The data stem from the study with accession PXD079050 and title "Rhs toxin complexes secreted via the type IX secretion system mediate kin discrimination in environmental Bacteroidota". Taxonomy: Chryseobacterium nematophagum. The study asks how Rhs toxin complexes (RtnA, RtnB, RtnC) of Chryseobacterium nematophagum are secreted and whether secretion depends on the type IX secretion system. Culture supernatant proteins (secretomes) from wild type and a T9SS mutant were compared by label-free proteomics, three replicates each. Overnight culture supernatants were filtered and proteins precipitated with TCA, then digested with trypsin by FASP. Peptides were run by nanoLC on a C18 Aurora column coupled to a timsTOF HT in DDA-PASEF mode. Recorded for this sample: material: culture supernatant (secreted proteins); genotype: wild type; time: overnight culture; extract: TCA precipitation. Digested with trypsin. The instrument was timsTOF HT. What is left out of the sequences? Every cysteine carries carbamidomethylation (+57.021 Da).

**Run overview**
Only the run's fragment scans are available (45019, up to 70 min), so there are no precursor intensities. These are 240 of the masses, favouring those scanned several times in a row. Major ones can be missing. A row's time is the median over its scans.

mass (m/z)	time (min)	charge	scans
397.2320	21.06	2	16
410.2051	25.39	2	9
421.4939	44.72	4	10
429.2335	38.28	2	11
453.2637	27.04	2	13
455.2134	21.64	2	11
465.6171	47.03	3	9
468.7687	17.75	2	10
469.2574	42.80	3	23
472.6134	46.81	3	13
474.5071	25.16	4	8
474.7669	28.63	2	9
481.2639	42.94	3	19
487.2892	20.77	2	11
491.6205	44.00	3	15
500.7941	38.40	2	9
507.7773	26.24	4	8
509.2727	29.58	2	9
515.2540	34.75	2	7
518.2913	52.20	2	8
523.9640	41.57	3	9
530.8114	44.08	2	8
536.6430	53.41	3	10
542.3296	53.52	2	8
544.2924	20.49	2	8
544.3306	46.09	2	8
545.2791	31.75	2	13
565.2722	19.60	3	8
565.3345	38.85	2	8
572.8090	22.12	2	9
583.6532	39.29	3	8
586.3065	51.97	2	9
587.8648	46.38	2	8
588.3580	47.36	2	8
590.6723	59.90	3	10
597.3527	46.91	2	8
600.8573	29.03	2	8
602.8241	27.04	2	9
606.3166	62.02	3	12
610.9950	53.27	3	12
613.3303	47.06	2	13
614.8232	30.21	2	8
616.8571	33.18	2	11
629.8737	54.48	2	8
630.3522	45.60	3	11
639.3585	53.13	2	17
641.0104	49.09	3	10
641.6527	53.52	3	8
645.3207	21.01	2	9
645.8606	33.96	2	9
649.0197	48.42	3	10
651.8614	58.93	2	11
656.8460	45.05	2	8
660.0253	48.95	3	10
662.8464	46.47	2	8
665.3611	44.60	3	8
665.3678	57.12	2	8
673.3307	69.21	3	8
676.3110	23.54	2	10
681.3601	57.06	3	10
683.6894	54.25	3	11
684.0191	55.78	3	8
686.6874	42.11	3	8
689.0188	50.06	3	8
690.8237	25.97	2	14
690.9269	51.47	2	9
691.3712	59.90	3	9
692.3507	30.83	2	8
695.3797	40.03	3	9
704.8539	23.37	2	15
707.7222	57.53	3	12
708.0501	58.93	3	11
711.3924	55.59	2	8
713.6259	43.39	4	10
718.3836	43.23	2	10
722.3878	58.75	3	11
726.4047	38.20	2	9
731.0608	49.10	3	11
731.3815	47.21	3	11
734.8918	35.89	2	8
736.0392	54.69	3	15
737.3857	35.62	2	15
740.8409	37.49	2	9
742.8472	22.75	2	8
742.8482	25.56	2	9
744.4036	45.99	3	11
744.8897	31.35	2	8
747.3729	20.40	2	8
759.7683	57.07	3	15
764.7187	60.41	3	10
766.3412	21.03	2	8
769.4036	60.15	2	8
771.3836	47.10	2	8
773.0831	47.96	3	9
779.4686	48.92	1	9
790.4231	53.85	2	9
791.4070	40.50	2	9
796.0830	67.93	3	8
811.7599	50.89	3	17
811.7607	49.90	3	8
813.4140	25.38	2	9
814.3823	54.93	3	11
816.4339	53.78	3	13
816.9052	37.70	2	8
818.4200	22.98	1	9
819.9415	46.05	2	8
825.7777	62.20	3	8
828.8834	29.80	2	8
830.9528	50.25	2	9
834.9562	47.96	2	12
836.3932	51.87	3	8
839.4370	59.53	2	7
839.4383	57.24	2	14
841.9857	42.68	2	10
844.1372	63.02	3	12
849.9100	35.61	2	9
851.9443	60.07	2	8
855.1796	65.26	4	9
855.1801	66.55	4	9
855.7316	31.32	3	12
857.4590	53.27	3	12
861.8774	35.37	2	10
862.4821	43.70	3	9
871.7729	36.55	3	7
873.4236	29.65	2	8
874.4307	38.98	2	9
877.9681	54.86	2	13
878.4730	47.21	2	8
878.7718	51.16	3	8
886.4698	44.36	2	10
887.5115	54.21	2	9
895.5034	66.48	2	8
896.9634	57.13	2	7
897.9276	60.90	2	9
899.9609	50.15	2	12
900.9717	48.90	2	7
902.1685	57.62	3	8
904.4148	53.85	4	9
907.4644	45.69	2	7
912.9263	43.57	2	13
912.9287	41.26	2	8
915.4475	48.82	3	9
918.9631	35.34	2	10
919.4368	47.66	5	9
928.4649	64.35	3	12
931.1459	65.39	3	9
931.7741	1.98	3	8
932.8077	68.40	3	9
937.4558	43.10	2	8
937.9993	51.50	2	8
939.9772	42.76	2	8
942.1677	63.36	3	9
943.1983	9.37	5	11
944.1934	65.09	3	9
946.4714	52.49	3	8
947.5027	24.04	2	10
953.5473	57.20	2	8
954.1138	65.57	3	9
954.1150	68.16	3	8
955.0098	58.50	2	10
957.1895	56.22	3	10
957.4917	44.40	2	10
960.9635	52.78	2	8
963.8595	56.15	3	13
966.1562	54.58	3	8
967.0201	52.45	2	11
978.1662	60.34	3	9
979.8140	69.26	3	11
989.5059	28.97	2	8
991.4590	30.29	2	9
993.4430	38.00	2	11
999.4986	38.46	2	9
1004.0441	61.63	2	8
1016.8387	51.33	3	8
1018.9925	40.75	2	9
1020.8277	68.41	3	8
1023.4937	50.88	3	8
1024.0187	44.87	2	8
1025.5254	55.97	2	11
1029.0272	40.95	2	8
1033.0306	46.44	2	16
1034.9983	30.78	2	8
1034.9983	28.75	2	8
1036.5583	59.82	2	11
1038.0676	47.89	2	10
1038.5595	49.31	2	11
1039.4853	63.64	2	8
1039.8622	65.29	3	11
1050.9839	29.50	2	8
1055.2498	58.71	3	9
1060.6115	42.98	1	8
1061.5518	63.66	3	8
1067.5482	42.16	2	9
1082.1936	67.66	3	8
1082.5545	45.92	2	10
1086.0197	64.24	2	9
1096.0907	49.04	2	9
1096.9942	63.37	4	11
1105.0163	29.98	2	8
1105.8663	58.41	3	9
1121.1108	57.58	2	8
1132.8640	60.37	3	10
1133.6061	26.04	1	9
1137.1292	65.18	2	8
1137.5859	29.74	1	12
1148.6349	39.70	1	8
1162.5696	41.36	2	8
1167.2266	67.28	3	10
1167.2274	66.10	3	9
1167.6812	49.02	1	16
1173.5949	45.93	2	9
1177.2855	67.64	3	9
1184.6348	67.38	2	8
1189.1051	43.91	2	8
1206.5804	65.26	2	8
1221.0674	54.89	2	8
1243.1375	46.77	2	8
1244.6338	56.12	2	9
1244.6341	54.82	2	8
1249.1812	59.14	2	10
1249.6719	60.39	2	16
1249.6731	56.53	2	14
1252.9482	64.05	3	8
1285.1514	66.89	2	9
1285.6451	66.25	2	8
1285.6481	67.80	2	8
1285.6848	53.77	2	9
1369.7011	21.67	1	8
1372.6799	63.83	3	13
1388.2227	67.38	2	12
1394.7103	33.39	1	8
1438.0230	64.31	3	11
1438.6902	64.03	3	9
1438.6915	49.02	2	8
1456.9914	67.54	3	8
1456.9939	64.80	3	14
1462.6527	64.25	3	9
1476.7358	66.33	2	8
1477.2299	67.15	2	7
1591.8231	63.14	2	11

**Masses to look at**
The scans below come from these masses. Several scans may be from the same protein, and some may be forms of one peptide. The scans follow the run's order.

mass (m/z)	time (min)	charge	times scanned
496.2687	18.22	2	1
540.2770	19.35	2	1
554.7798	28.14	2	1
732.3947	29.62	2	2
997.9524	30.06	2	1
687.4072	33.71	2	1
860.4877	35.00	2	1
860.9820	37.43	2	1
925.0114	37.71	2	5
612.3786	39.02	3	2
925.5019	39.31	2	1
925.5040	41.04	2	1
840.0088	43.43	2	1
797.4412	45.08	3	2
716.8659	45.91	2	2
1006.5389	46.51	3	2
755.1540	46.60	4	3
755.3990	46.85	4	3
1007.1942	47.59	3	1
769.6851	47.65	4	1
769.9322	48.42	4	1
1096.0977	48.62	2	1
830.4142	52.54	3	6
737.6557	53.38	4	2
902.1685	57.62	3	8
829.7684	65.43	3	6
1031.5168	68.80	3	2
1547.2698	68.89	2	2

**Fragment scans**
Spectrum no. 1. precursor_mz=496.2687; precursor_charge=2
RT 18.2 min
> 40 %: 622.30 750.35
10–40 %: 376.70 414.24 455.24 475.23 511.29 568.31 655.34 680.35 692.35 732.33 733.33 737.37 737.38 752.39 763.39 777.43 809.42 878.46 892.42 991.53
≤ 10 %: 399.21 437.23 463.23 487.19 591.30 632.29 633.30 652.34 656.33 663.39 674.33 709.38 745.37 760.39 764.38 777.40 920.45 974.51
Candidates, best first:
* IKQFGGDAR (confidence 99%)
Marked peaks: 475.23 -> y5+, 622.30 -> y6+, 732.33 -> y7-H2O+, 733.33 -> y7-NH3+, 750.35 -> y7+, 878.46 -> y8+, 991.53 -> precursor+

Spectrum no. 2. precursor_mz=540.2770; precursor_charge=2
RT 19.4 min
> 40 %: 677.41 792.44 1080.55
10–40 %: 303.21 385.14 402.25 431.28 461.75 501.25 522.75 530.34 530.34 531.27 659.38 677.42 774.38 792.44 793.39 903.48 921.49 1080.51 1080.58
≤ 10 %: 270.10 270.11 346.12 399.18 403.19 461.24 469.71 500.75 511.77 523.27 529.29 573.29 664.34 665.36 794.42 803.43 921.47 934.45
Candidates, best first:
* GTEDFVQRK (confidence 99%)
Marked peaks: 270.11 -> b3-H2O+, 303.21 -> y2+, 346.12 -> TED internal, 385.14 -> b4-H2O+, 431.28 -> y3+, 461.24 -> y7++, 511.77 -> y8++, 530.34 -> y4+, 531.27 -> precursor-H2O++, 677.41 -> y5+, 792.44 -> y6+, 903.48 -> y7-H2O+, 921.49 -> y7+

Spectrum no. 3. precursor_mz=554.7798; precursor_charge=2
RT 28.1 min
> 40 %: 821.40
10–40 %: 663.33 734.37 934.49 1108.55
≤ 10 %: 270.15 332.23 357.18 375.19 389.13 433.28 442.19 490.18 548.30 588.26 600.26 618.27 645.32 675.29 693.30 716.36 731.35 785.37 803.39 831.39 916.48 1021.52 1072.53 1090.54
Candidates, best first:
* SSLINAMMNK (confidence 80%)
Marked peaks: 270.15 -> b3-H2O+, 821.40 -> y7+, 831.39 -> b8-NH3+, 934.49 -> y8+, 1021.52 -> y9+, 1108.55 -> precursor+

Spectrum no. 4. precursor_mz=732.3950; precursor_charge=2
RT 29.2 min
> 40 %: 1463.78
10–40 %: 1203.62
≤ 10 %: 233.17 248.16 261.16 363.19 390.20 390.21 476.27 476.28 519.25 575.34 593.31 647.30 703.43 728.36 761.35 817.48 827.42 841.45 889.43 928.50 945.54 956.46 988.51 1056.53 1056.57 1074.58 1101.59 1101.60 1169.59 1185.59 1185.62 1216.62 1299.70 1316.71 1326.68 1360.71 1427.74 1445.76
Candidates, best first:
* FLEQ[+0.9840]QNKVLDTK (confidence 99%)
Marked peaks: 233.17 -> a2+, 248.16 -> y2+, 261.16 -> b2+, 363.19 -> y3+, 390.21 -> b3+, 476.27 -> y4+, 519.25 -> b4+, 575.34 -> y5+, 593.31 -> y10-H2O++, 647.30 -> b5+, 703.43 -> y6+, 761.35 -> b6+, 817.48 -> y7+, 889.43 -> b7+, 928.50 -> y8-NH3+, 945.54 -> y8+, 988.51 -> b8+, 1056.57 -> y9-H2O+, 1074.58 -> y9+, 1101.60 -> b9+, 1185.62 -> y10-H2O+, 1203.62 -> y10+, 1216.62 -> b10+, 1316.71 -> y11+, 1463.78 -> precursor+

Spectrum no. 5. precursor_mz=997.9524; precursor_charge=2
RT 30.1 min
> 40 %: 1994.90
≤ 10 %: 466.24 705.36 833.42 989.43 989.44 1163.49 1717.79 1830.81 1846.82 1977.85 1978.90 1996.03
Candidates, best first:
* YNGKELQETGMYDYGAR (confidence 85%)
* YNGKEIQETGMYDYGAR (confidence 5%)
Marked peaks (first sequence): 466.24 -> y4+, 705.36 -> b6+, 833.42 -> b7+, 989.44 -> precursor-NH3++, 1717.79 -> y15+, 1994.90 -> precursor+

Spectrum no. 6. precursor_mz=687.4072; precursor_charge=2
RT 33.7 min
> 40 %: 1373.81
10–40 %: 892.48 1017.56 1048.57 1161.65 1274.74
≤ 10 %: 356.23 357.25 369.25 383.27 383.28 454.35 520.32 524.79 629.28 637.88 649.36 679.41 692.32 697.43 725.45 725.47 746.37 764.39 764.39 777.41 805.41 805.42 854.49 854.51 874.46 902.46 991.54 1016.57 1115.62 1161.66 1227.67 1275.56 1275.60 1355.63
Candidates, best first:
* VILGVKDEYPIK (confidence 99%)
Marked peaks: 357.25 -> y3+, 383.27 -> b4+, 520.32 -> y4+, 524.79 -> y9++, 637.88 -> y11++, 649.36 -> y5+, 725.45 -> b7+, 746.37 -> y6-H2O+, 764.39 -> y6+, 854.51 -> b8+, 874.46 -> y7-H2O+, 892.48 -> y7+, 991.54 -> y8+, 1017.56 -> b9+, 1048.57 -> y9+, 1161.65 -> y10+, 1274.74 -> y11+, 1373.81 -> precursor+

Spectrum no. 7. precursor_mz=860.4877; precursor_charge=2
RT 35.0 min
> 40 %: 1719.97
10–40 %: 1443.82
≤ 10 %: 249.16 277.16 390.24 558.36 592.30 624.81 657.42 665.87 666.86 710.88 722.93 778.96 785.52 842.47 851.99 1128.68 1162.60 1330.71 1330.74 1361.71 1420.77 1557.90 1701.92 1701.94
Candidates, best first:
* YILSDNTQKVAQIVK (confidence 99%)
Marked peaks: 249.16 -> a2+, 277.16 -> b2+, 390.24 -> b3+, 558.36 -> y5+, 592.30 -> b5+, 657.42 -> y6+, 665.87 -> y12++, 778.96 -> y14++, 785.52 -> y7+, 1128.68 -> y10+, 1162.60 -> b10+, 1330.74 -> y12+, 1361.71 -> b12+, 1443.82 -> y13+, 1719.97 -> precursor+

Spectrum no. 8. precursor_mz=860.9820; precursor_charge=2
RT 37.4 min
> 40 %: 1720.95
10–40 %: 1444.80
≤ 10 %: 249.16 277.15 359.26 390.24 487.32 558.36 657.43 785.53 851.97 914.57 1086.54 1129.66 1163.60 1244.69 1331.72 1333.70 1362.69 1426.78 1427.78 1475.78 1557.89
Against scan 7, the neutral mass is about 0.99 Da heavier. Shared peaks include that scan's b2+, b3+, y5+, y6+ and y7+. Moved by the same mass: scan 7's b10+ to 1163.60, b12+ to 1362.69, y10+ to 1129.66, y12+ to 1331.72, y13+ to 1444.80.
Candidates, best first:
* YILSDNTQ[+0.9840]KVAQIVK (confidence 95%)
Marked peaks: 249.16 -> a2+, 277.15 -> b2+, 359.26 -> y3+, 390.24 -> b3+, 487.32 -> y4+, 558.36 -> y5+, 657.43 -> y6+, 785.53 -> y7+, 851.97 -> precursor-H2O++, 914.57 -> y8+, 1129.66 -> y10+, 1163.60 -> b10+, 1244.69 -> y11+, 1331.72 -> y12+, 1362.69 -> b12+, 1426.78 -> y13-H2O+, 1427.78 -> y13-NH3+, 1444.80 -> y13+, 1475.78 -> b13+, 1557.89 -> y14+, 1720.95 -> precursor+

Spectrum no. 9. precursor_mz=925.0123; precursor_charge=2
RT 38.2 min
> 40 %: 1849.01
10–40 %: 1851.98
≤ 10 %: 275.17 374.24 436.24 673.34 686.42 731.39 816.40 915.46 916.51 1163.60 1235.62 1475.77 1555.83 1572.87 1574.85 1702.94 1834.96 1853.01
Against scan 8, the neutral mass is about 128.06 Da heavier. Recurring here: scan 8's b10+ and b13+. Moved by the same mass: that scan's y5+ to 686.42 (y6+ here), y13+ to 1572.87 (y14+ here).
Candidates, best first:
* YILSDNTQ[+0.9840]KVAQIVKQ (confidence 60%)
* YILSDN[+0.9840]TQKVAQIVKQ (confidence 25%)
Marked peaks (first sequence): 275.17 -> y2+, 374.24 -> y3+, 673.34 -> b12-NH3++, 686.42 -> y6+, 916.51 -> precursor-NH3++, 1163.60 -> b10+, 1475.77 -> b13+, 1555.83 -> y14-NH3+, 1572.87 -> y14+, 1574.85 -> b14+, 1702.94 -> b15+, 1849.01 -> precursor+

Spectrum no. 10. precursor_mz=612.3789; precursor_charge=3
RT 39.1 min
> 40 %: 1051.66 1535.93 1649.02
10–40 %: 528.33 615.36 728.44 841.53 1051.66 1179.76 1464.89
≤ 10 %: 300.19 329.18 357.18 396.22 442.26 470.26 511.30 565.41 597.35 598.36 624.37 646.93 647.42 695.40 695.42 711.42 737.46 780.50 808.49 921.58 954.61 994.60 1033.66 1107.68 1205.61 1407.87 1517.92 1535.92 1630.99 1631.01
Candidates, best first:
* SVLAGDLKPIIISPQKR (confidence 99%)
Marked peaks: 300.19 -> b3+, 357.18 -> LAGD internal, 511.30 -> y4-NH3+, 528.33 -> y4+, 597.35 -> y5-H2O+, 615.36 -> y5+, 646.93 -> y11++, 647.42 -> y11++ isotope, 711.42 -> y6-NH3+, 728.44 -> y6+, 841.53 -> y7+, 954.61 -> y8+, 994.60 -> b10+, 1033.66 -> y9-H2O+, 1051.66 -> y9+, 1107.68 -> b11+, 1179.76 -> y10+, 1407.87 -> y12+, 1464.89 -> y13+, 1517.92 -> y14-H2O+, 1535.93 -> y14+, 1630.99 -> y15-H2O+, 1649.02 -> y15+

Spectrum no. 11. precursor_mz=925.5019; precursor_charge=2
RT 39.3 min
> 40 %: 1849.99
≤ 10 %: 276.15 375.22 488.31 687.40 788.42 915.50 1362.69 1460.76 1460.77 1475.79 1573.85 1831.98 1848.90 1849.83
Compared with scan 8, this peptide measures about 129.04 Da heavier. The peaks in common include that scan's b12+. Moved by the same mass: scan 8's y3+ to 488.31 (y4+ here), y5+ to 687.40 (y6+ here), y12+ to 1460.76 (y13+ here), y13+ to 1573.85 (y14+ here).
Candidates, best first:
* YILSDNTQ[+0.9840]KVAQIVKQ[+0.9840] (confidence 50%)
* YILSDN[+0.9840]TQKVAQIVKQ[+0.9840] (confidence 30%)
Marked peaks (first sequence): 276.15 -> y2+, 375.22 -> y3+, 488.31 -> y4+, 687.40 -> y6+, 1362.69 -> b12+, 1460.76 -> y13+, 1573.85 -> y14+, 1849.99 -> precursor+

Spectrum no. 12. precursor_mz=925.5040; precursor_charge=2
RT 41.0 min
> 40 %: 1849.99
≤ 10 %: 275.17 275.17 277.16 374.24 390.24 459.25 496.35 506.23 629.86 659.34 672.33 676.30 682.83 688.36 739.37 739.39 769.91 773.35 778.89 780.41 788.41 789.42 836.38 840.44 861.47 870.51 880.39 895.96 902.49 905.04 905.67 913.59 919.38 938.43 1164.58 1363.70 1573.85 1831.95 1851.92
Relative to scan 8, the neutral mass is about 129.04 Da heavier. The peaks in common include that scan's b2+ and b3+. Moved by the same mass: that scan's y13+ to 1573.85 (y14+ here).
Candidates, best first:
* YILSDN[+0.9840]TQ[+0.9840]KVAQIVKQ (confidence 80%)
Marked peaks: 275.17 -> y2+, 277.16 -> b2+, 374.24 -> y3+, 390.24 -> b3+, 629.86 -> y11++, 788.41 -> b14++, 913.59 -> y8+, 1164.58 -> b10+, 1363.70 -> b12+, 1573.85 -> y14+, 1849.99 -> precursor+

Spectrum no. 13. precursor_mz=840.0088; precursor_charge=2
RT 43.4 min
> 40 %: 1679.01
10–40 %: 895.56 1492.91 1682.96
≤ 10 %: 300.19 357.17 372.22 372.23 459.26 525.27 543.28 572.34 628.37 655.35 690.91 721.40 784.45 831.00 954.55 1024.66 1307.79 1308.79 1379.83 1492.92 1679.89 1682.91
Against scan 10, the neutral mass is about 156.11 Da lighter. Shared peaks include scan 10's b3+. Shifted by that mass: scan 10's y5+ to 459.26 (y4+ here), y6+ to 572.34 (y5+ here), y9+ to 895.56 (y8+ here), y13+ to 1308.79 (y12+ here), y14+ to 1379.83 (y13+ here).
Candidates, best first:
* SVLAGDLKPIIISPQK (confidence 99%)
Marked peaks: 300.19 -> b3+, 357.17 -> LAGD internal, 372.23 -> y3+, 459.26 -> y4+, 525.27 -> b6-H2O+, 543.28 -> b6+, 572.34 -> y5+, 784.45 -> b8+, 831.00 -> precursor-H2O++, 895.56 -> y8+, 1307.79 -> b13+, 1308.79 -> y12+, 1379.83 -> y13+, 1492.91 -> y14+, 1679.01 -> precursor+

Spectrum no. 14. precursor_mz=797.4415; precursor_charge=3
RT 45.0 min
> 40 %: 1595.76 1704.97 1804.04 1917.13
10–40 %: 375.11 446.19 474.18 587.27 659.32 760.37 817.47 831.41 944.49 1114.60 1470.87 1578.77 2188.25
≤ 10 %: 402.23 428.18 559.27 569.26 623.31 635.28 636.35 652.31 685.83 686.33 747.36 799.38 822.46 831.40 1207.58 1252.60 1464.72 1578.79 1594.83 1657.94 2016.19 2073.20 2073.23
Candidates, best first:
* SDDGVLVAYPNPAKDYLIIKAK (confidence 90%)
Marked peaks: 375.11 -> b4+, 446.19 -> a5+, 474.18 -> b5+, 559.27 -> a6+, 569.26 -> b6-H2O+, 587.27 -> b6+, 623.31 -> PNPAKD internal, 686.33 -> b7+, 817.47 -> y14++, 1470.87 -> y13+, 1704.97 -> y15+, 1804.04 -> y16+, 1917.13 -> y17+, 2016.19 -> y18+, 2073.20 -> y19+, 2188.25 -> y20+
Probable second peptide in the scan: GYNFGILATPCPGTK, 2+, precursor 798.39. Ions: 402.23 -> y4+, 652.31 -> b6+, 659.32 -> y6+, 760.37 -> y7+, 831.41 -> y8+, 944.49 -> y9+, 1114.60 -> y11+

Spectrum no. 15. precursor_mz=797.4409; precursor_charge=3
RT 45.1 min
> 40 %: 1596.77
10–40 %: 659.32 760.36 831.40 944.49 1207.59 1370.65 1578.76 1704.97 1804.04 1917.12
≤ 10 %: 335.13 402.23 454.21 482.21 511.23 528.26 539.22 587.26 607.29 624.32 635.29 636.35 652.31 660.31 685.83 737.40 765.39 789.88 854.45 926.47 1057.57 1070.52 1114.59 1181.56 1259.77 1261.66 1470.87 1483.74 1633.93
The same precursor as scan 14 and at about the same time. The peaks in common include scan 14's b6+, y13+, y15+, y16+ and y17+.
Candidates, best first:
* SDDGVLVAYPNPAKDYLIIKAK (confidence 90%)
Marked peaks: 587.26 -> b6+, 1259.77 -> y11+, 1470.87 -> y13+, 1633.93 -> y14+, 1704.97 -> y15+, 1804.04 -> y16+, 1917.12 -> y17+
Probable second peptide in the scan: GYNFGILATPCPGTK, 2+, precursor 798.39. Ions: 335.13 -> b3+, 402.23 -> y4+, 482.21 -> b4+, 539.22 -> b5+, 652.31 -> b6+, 659.32 -> y6+, 760.36 -> y7+, 765.39 -> b7+, 831.40 -> y8+, 944.49 -> y9+, 1057.57 -> y10+, 1114.59 -> y11+, 1261.66 -> y12+

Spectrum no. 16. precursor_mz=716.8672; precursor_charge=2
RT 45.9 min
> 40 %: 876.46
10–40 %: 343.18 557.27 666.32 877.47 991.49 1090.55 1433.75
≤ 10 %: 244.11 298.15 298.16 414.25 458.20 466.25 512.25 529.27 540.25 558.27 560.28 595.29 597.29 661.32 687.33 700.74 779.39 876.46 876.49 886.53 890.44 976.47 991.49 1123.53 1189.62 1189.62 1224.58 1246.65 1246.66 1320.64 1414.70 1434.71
Candidates, best first:
* WGVVDPLAEQYR (confidence 99%)
Marked peaks: 244.11 -> b2+, 343.18 -> b3+, 466.25 -> y3+, 557.27 -> b5+, 595.29 -> y4+, 666.32 -> y5+, 876.46 -> y7+, 991.49 -> y8+, 1090.55 -> y9+, 1189.62 -> y10+, 1246.65 -> y11+

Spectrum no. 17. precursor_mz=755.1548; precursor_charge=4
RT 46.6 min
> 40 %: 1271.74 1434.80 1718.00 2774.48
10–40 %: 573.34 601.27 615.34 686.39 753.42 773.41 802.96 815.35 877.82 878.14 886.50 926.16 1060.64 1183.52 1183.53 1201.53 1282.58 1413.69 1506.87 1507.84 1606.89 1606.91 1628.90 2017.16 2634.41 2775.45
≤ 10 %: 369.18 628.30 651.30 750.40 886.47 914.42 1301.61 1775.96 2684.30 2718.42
Candidates, best first:
* ELGSPSQKSDDGVLVAYPNPAKDYLIIK (confidence 90%)
Marked peaks: 369.18 -> b4-H2O+, 573.34 -> y15+++, 601.27 -> b12++, 753.42 -> y13++, 802.96 -> y14++, 877.82 -> y24+++, 878.14 -> y24+++ isotope, 1060.64 -> y9+, 1183.52 -> b12-H2O+, 1201.53 -> b12+, 1271.74 -> y11+, 1282.58 -> b13-H2O+, 1413.69 -> b14+, 1434.80 -> y12+, 1718.00 -> y15+, 2718.42 -> y25+, 2775.45 -> y26+

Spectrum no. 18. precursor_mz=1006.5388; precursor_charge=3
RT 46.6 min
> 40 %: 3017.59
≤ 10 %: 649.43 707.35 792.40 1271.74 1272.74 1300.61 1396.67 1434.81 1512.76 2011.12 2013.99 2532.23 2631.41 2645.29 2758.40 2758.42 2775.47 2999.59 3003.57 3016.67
Same neutral mass as scan 17, in a different charge state and at about the same time. The peaks in common include scan 17's y11+, y12+ and y26+.
Candidates, best first:
* ELGSPSQKSDDGVLVAYPNPAKDYLIIK (confidence 90%)
Marked peaks: 649.43 -> y5+, 707.35 -> b14++, 792.40 -> b16++, 1271.74 -> y11+, 1272.74 -> y11+ isotope, 1300.61 -> b13+, 1396.67 -> b14-NH3+, 1434.81 -> y12+, 1512.76 -> b15+, 2532.23 -> b24+, 2631.41 -> y24+, 2645.29 -> b25+, 2758.40 -> b26+, 2758.42 -> y26-NH3+, 2775.47 -> y26+, 3017.59 -> precursor+

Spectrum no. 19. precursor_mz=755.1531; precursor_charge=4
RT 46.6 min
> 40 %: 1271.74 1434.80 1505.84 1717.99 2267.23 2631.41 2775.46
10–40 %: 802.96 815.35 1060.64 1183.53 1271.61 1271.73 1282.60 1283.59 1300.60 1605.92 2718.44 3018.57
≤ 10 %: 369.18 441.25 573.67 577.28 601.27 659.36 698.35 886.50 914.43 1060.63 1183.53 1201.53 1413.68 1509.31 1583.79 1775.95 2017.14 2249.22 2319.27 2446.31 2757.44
Same precursor as scan 17 and at about the same time. Recurring here: scan 17's b14+, y9+, y11+, y12+, y14++, y15+, y25+ and y26+.
Candidates, best first:
* ELGSPSQKSDDGVLVAYPNPAKDYLIIK (confidence 90%)
Marked peaks: 369.18 -> b4-H2O+, 441.25 -> PSQK internal, 601.27 -> b12++, 802.96 -> y14++, 1060.64 -> y9+, 1183.53 -> b12-H2O+, 1201.53 -> b12+, 1271.73 -> y11+, 1282.60 -> b13-H2O+, 1283.59 -> b13-H2O+ isotope, 1300.60 -> b13+, 1413.68 -> b14+, 1434.80 -> y12+, 1505.84 -> y13+, 1509.31 -> precursor++, 1583.79 -> b16+, 1717.99 -> y15+, 2319.27 -> y21+, 2631.41 -> y24+, 2718.44 -> y25+, 2757.44 -> y26-H2O+, 2775.46 -> y26+

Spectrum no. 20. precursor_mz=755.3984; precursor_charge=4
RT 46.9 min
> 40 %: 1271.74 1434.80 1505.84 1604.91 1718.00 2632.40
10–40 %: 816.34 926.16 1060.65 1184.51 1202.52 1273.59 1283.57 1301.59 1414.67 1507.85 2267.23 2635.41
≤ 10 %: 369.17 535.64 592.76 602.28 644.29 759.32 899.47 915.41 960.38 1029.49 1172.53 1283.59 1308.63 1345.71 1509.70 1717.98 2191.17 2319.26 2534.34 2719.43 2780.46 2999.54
Compared with scan 18, this peptide measures about 0.97 Da heavier. Recurring here: scan 18's y11+ and y12+. Moved by the same mass: that scan's b13+ to 1301.59, y24+ to 2632.40.
Candidates, best first:
* ELGSPSQ[+0.9840]KSDDGVLVAYPNPAKDYLIIK (confidence 70%)
Marked peaks: 369.17 -> b4-H2O+, 535.64 -> y14+++, 592.76 -> b12-H2O++, 644.29 -> PSQ[+0.9840]KSD internal, 926.16 -> y26+++, 1060.65 -> y9+, 1184.51 -> b12-H2O+, 1202.52 -> b12+, 1271.74 -> y11+, 1273.59 -> a13+, 1283.57 -> b13-H2O+, 1301.59 -> b13+, 1414.67 -> b14+, 1434.80 -> y12+, 1505.84 -> y13+, 1604.91 -> y14+, 1717.98 -> y15+, 2191.17 -> y20+, 2319.26 -> y21+, 2632.40 -> y24+, 2719.43 -> y25+

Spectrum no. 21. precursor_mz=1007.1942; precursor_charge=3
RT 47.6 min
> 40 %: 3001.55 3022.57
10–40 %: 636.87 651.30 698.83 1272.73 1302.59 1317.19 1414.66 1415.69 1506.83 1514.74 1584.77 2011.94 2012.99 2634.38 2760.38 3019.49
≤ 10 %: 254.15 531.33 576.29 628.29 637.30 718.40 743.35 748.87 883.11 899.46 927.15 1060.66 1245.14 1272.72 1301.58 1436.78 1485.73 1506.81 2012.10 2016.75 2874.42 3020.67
Candidates, best first:
* ELGSPSQ[+0.9840]KSDDGVLVAYPN[+0.9840]PAKDYLIIK (confidence 80%)
Marked peaks: 636.87 -> y11++, 651.30 -> b13++, 698.83 -> b14-H2O++, 718.40 -> y12++, 748.87 -> b15-NH3++, 1060.66 -> y9+, 1272.72 -> y11+, 1301.58 -> b13+, 1302.59 -> b13+ isotope, 1317.19 -> y24++, 1414.66 -> b14+, 1436.78 -> y27-H2O++, 1506.81 -> y13+, 1584.77 -> b16+, 2760.38 -> b26+

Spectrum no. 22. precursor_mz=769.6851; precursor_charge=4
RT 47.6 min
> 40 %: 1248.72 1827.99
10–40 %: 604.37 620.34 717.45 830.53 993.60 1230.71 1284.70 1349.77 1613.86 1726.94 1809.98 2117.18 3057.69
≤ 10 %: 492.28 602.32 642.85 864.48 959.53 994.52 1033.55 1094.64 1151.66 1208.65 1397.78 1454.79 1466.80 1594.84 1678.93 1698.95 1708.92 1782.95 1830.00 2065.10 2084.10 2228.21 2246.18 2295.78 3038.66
Candidates, best first:
* KSIYQPNKPIDISELTPGTYILTIKDK (confidence 99%)
Marked peaks: 492.28 -> b4+, 604.37 -> y5+, 620.34 -> b5+, 642.85 -> b11++, 717.45 -> y6+, 830.53 -> y7+, 959.53 -> b8+, 993.60 -> y8+, 1033.55 -> b19-NH3++, 1094.64 -> y9+, 1151.66 -> y10+, 1230.71 -> y11-H2O+, 1248.72 -> y11+, 1284.70 -> b11+, 1349.77 -> y12+, 1397.78 -> b12+, 1466.80 -> b13-H2O+, 1613.86 -> b14+, 1678.93 -> y15+, 1698.95 -> a15+, 1708.92 -> b15-H2O+, 1726.94 -> b15+, 1809.98 -> b16-H2O+, 1827.99 -> b16+, 2065.10 -> b19-H2O+, 2117.18 -> y19+, 2246.18 -> b20+

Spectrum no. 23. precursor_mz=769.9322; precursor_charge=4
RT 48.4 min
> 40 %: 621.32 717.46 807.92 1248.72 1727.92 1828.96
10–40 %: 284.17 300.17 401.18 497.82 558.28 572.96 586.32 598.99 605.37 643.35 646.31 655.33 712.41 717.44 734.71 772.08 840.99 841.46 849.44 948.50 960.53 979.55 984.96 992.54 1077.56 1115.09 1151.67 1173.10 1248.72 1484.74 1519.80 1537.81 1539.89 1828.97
Compared with scan 22, the neutral mass is about 0.99 Da heavier. Shared peaks include that scan's y6+, y10+ and y11+. Shifted by that mass, divided by the ion's charge: scan 22's b5+ to 621.32, b11++ to 643.35, b15+ to 1727.92, b16+ to 1828.97.
Candidates, best first:
* KSIYQ[+0.9840]PNKPIDISELTPGTYILTIKDK (confidence 85%)
Marked peaks: 621.32 -> b5+, 643.35 -> b11++, 655.33 -> PIDISE internal, 717.44 -> y6+, 807.92 -> b14++, 1115.09 -> b20-H2O++, 1151.67 -> y10+, 1248.72 -> y11+, 1727.92 -> b15+, 1828.97 -> b16+

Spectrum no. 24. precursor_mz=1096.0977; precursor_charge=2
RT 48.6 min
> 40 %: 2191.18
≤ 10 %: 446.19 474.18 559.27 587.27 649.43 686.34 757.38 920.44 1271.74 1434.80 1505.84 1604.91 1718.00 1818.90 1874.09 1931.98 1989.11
Compared with scan 15, this peptide measures about 199.12 Da lighter. The peaks in common include scan 15's b6+. Moved by the same mass: that scan's y13+ to 1271.74 (y11+ here), y14+ to 1434.80 (y12+ here), y15+ to 1505.84 (y13+ here), y16+ to 1604.91 (y14+ here), y17+ to 1718.00 (y15+ here).
Candidates, best first:
* SDDGVLVAYPNPAKDYLIIK (confidence 99%)
Marked peaks: 446.19 -> a5+, 474.18 -> b5+, 559.27 -> a6+, 587.27 -> b6+, 649.43 -> y5+, 686.34 -> b7+, 757.38 -> b8+, 920.44 -> b9+, 1271.74 -> y11+, 1434.80 -> y12+, 1505.84 -> y13+, 1604.91 -> y14+, 1718.00 -> y15+, 1818.90 -> b17+, 1874.09 -> y17+, 1931.98 -> b18+, 1989.11 -> y18+, 2191.18 -> precursor+

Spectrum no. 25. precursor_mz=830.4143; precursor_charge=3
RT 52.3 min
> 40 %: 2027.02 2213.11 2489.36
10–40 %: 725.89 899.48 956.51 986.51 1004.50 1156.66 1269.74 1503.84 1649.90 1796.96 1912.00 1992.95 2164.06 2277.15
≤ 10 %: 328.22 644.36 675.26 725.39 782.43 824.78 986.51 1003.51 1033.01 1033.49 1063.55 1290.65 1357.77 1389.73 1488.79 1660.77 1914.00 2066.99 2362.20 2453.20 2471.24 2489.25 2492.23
Candidates, best first:
* EFSVDDFSLYPNPAKNELYLK (confidence 90%)
Marked peaks: 675.26 -> b6-H2O+, 725.39 -> y12++, 725.89 -> y12++ isotope, 956.51 -> y16++, 1063.55 -> y18++, 1649.90 -> y14+, 1796.96 -> y15+, 1912.00 -> y16+, 2027.02 -> y17+, 2066.99 -> b18+, 2213.11 -> y19+, 2489.25 -> precursor+

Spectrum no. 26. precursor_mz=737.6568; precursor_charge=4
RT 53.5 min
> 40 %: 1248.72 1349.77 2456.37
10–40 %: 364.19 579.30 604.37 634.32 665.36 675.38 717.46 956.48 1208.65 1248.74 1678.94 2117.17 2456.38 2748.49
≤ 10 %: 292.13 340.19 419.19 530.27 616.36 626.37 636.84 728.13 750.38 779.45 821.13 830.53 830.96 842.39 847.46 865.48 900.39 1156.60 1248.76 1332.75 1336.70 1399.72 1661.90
Relative to scan 22, the neutral mass is about 128.11 Da lighter. The peaks in common include scan 22's y5+, y6+, y7+, y11+, y12+, y15+ and y19+. Moved by the same mass: scan 22's b11+ to 1156.60 (b10+ here).
Candidates, best first:
* SIYQPNKPIDISELTPGTYILTIKDK (confidence 90%)
Marked peaks: 292.13 -> YQ internal, 364.19 -> b3+, 419.19 -> PGTY internal, 604.37 -> y5+, 616.36 -> y11-NH3++, 665.36 -> PNKPID internal, 675.38 -> y12++, 717.46 -> y6+, 830.53 -> y7+, 830.96 -> y15-H2O++, 1156.60 -> b10+, 1248.72 -> y11+, 1332.75 -> y12-NH3+, 1349.77 -> y12+, 1661.90 -> y15-NH3+, 1678.94 -> y15+, 2117.17 -> y19+, 2456.37 -> y22+

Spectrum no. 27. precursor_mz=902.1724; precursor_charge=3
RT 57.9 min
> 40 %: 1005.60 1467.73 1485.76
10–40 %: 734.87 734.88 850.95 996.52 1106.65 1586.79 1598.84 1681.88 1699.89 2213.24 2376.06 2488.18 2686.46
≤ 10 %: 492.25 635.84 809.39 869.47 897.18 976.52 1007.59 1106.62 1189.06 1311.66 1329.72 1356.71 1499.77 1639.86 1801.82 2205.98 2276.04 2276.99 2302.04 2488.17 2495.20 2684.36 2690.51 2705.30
Against scan 26, the neutral mass is about 243.10 Da lighter. Shifted by that mass: scan 26's y11+ to 1005.60 (y9+ here), y12+ to 1106.65 (y10+ here), y22+ to 2213.24 (y20+ here).
Candidates, best first:
* SIYQPNKPIDISELTPGTYILTIK (confidence 60%)
Marked peaks: 492.25 -> b4+, 734.87 -> b13-NH3++, 1005.60 -> y9+, 1106.65 -> y10+, 1356.71 -> b12+, 1467.73 -> b13-H2O+, 1485.76 -> b13+, 1598.84 -> b14+, 1681.88 -> b15-H2O+, 1699.89 -> b15+, 2213.24 -> y20+

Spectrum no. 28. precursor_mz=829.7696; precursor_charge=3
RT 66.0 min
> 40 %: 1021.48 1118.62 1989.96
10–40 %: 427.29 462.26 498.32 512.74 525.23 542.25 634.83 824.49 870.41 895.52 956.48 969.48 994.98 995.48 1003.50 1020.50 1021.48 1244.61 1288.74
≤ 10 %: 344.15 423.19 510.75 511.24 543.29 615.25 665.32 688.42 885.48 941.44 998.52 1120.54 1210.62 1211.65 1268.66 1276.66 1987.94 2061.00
Candidates, best first: none found

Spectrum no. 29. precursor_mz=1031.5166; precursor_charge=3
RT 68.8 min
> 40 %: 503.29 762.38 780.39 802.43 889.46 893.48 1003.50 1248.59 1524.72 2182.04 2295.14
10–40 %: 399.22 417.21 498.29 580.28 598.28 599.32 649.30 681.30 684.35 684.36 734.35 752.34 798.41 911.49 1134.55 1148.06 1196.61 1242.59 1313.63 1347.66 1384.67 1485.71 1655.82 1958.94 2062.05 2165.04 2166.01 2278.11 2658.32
Candidates, best first:
* SVTFYSILGTQVANYTVNMNSGEINIEK (confidence 90%)
Marked peaks: 417.21 -> b4-H2O+, 503.29 -> y4+, 580.28 -> b5-H2O+, 598.28 -> b5+, 780.39 -> b7-H2O+, 798.41 -> b7+, 802.43 -> y7+, 889.46 -> y8+, 893.48 -> b8-H2O+, 911.49 -> b8+, 1003.50 -> y9+, 1134.55 -> y10+, 1148.06 -> y21++, 1248.59 -> y11+, 1347.66 -> y12+, 2165.04 -> y20-NH3+, 2182.04 -> y20+, 2278.11 -> y21-NH3+, 2295.14 -> y21+, 2658.32 -> y24+

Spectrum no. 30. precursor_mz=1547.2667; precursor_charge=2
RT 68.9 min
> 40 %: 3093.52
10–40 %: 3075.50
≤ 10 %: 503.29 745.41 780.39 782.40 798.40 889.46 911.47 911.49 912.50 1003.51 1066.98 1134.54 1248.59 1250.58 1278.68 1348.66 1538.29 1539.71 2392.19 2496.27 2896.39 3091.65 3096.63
Candidates, best first:
* SVTFYSILGTQVANYTVNMNSGEINIEK isolated at M+1 (confidence 70%)
* SVTFYSILGTQVAN[+0.9840]YTVNMNSGEINIEK (confidence 10%)
Marked peaks (first sequence): 503.29 -> y4+, 745.41 -> y6+, 780.39 -> b7-H2O+, 798.40 -> b7+, 889.46 -> y8+, 911.49 -> b8+, 912.50 -> b8+ isotope, 1003.51 -> y9+, 1134.54 -> y10+, 1248.59 -> y11+, 1278.68 -> b12-H2O+

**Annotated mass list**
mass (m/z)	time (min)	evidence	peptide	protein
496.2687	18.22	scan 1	IKQFGGDAR	Thiol-activated cytolysin (A0A3M7L8V3)
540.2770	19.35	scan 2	GTEDFVQRK	RHS repeat-associated core domain-containing protein (A0A3M7LE95)
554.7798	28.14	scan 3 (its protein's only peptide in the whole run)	SSLINAMMNK (uncertain)	engB, if the peptide is right (rests on one peptide)
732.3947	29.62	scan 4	FLEQ[+0.9840]QNKVLDTK	KRT6B of Homo sapiens (or a close relative), a contaminant
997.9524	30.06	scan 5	YNGKELQETGMYDYGAR	RHS repeat-associated core domain-containing protein (A0A3M7LE95)
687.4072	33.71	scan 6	VILGVKDEYPIK	Histidine kinase (A0A3M7L8E5)
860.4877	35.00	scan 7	YILSDNTQKVAQIVK	T9SS C-terminal target domain-containing protein (A0A3M7LBB1)
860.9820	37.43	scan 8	YILSDNTQ[+0.9840]KVAQIVK	T9SS C-terminal target domain-containing protein (A0A3M7LBB1)
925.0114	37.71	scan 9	YILSDNTQ[+0.9840]KVAQIVKQ (site uncertain)	T9SS C-terminal target domain-containing protein (A0A3M7LBB1)
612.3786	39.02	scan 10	SVLAGDLKPIIISPQKR	Thiol-activated cytolysin (A0A3M7L8V3)
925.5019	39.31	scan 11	YILSDNTQ[+0.9840]KVAQIVKQ[+0.9840] (site uncertain)	T9SS C-terminal target domain-containing protein (A0A3M7LBB1)
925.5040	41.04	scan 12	YILSDN[+0.9840]TQ[+0.9840]KVAQIVKQ (uncertain)	T9SS C-terminal target domain-containing protein (A0A3M7LBB1), if the peptide is right
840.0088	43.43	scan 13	SVLAGDLKPIIISPQK	Thiol-activated cytolysin (A0A3M7L8V3)
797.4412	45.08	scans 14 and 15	SDDGVLVAYPNPAKDYLIIKAK	T9SS C-terminal target domain-containing protein (A0A3M7LBB1)
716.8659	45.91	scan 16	WGVVDPLAEQYR	RHS repeat-associated core domain-containing protein (A0A3M7LE95)
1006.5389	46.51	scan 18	ELGSPSQKSDDGVLVAYPNPAKDYLIIK	T9SS C-terminal target domain-containing protein (A0A3M7LBB1)
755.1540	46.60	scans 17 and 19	ELGSPSQKSDDGVLVAYPNPAKDYLIIK	T9SS C-terminal target domain-containing protein (A0A3M7LBB1)
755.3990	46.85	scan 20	ELGSPSQ[+0.9840]KSDDGVLVAYPNPAKDYLIIK (uncertain)	T9SS C-terminal target domain-containing protein (A0A3M7LBB1), if the peptide is right
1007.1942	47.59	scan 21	ELGSPSQ[+0.9840]KSDDGVLVAYPN[+0.9840]PAKDYLIIK (uncertain)	T9SS C-terminal target domain-containing protein (A0A3M7LBB1), if the peptide is right
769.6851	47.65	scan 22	KSIYQPNKPIDISELTPGTYILTIKDK	Aminopeptidase N (A0A3M7L965)
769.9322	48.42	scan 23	KSIYQ[+0.9840]PNKPIDISELTPGTYILTIKDK	Aminopeptidase N (A0A3M7L965)
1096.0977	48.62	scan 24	SDDGVLVAYPNPAKDYLIIK	T9SS C-terminal target domain-containing protein (A0A3M7LBB1)
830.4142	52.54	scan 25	EFSVDDFSLYPNPAKNELYLK	Aminopeptidase N (A0A3M7L965)
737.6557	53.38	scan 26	SIYQPNKPIDISELTPGTYILTIKDK	Aminopeptidase N (A0A3M7L965)
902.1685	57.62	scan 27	SIYQPNKPIDISELTPGTYILTIK (uncertain)	Aminopeptidase N (A0A3M7L965), if the peptide is right
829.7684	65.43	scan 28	unknown	-
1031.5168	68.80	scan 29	SVTFYSILGTQVANYTVNMNSGEINIEK	T9SS C-terminal target domain-containing protein (A0A3M7LBB1)
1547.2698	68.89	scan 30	SVTFYSILGTQVANYTVNMNSGEINIEK isolated at M+1 (uncertain)	T9SS C-terminal target domain-containing protein (A0A3M7LBB1), if the peptide is right

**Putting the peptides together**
- Scans 1, 10 and 13: 3 peptides of Thiol-activated cytolysin (D1632_06060, A0A3M7L8V3). These scans cover residues 100-116 and 310-318 of its 524 residues.
- Scans 2, 5 and 16: 3 peptides of RHS repeat-associated core domain-containing protein (D1632_05400, A0A3M7LE95). These scans cover residues 850-866, 875-886 and 908-916 of its 1138 residues.
- Scans 7, 8, 9, 11, 14, 15, 17, 18, 19, 24 and 29: 6 peptides of T9SS C-terminal target domain-containing protein (D1632_06785, A0A3M7LBB1). These scans cover residues 27-56, 64-91 and 101-116 of its 116 residues. Scans 12, 20, 21 and 30 may belong here too.
- Scans 22, 23, 25 and 26: 3 peptides of Aminopeptidase N (D1632_13225, A0A3M7L965). These scans cover residues 568-588 and 608-634 of its 641 residues. Scan 27 may belong here too.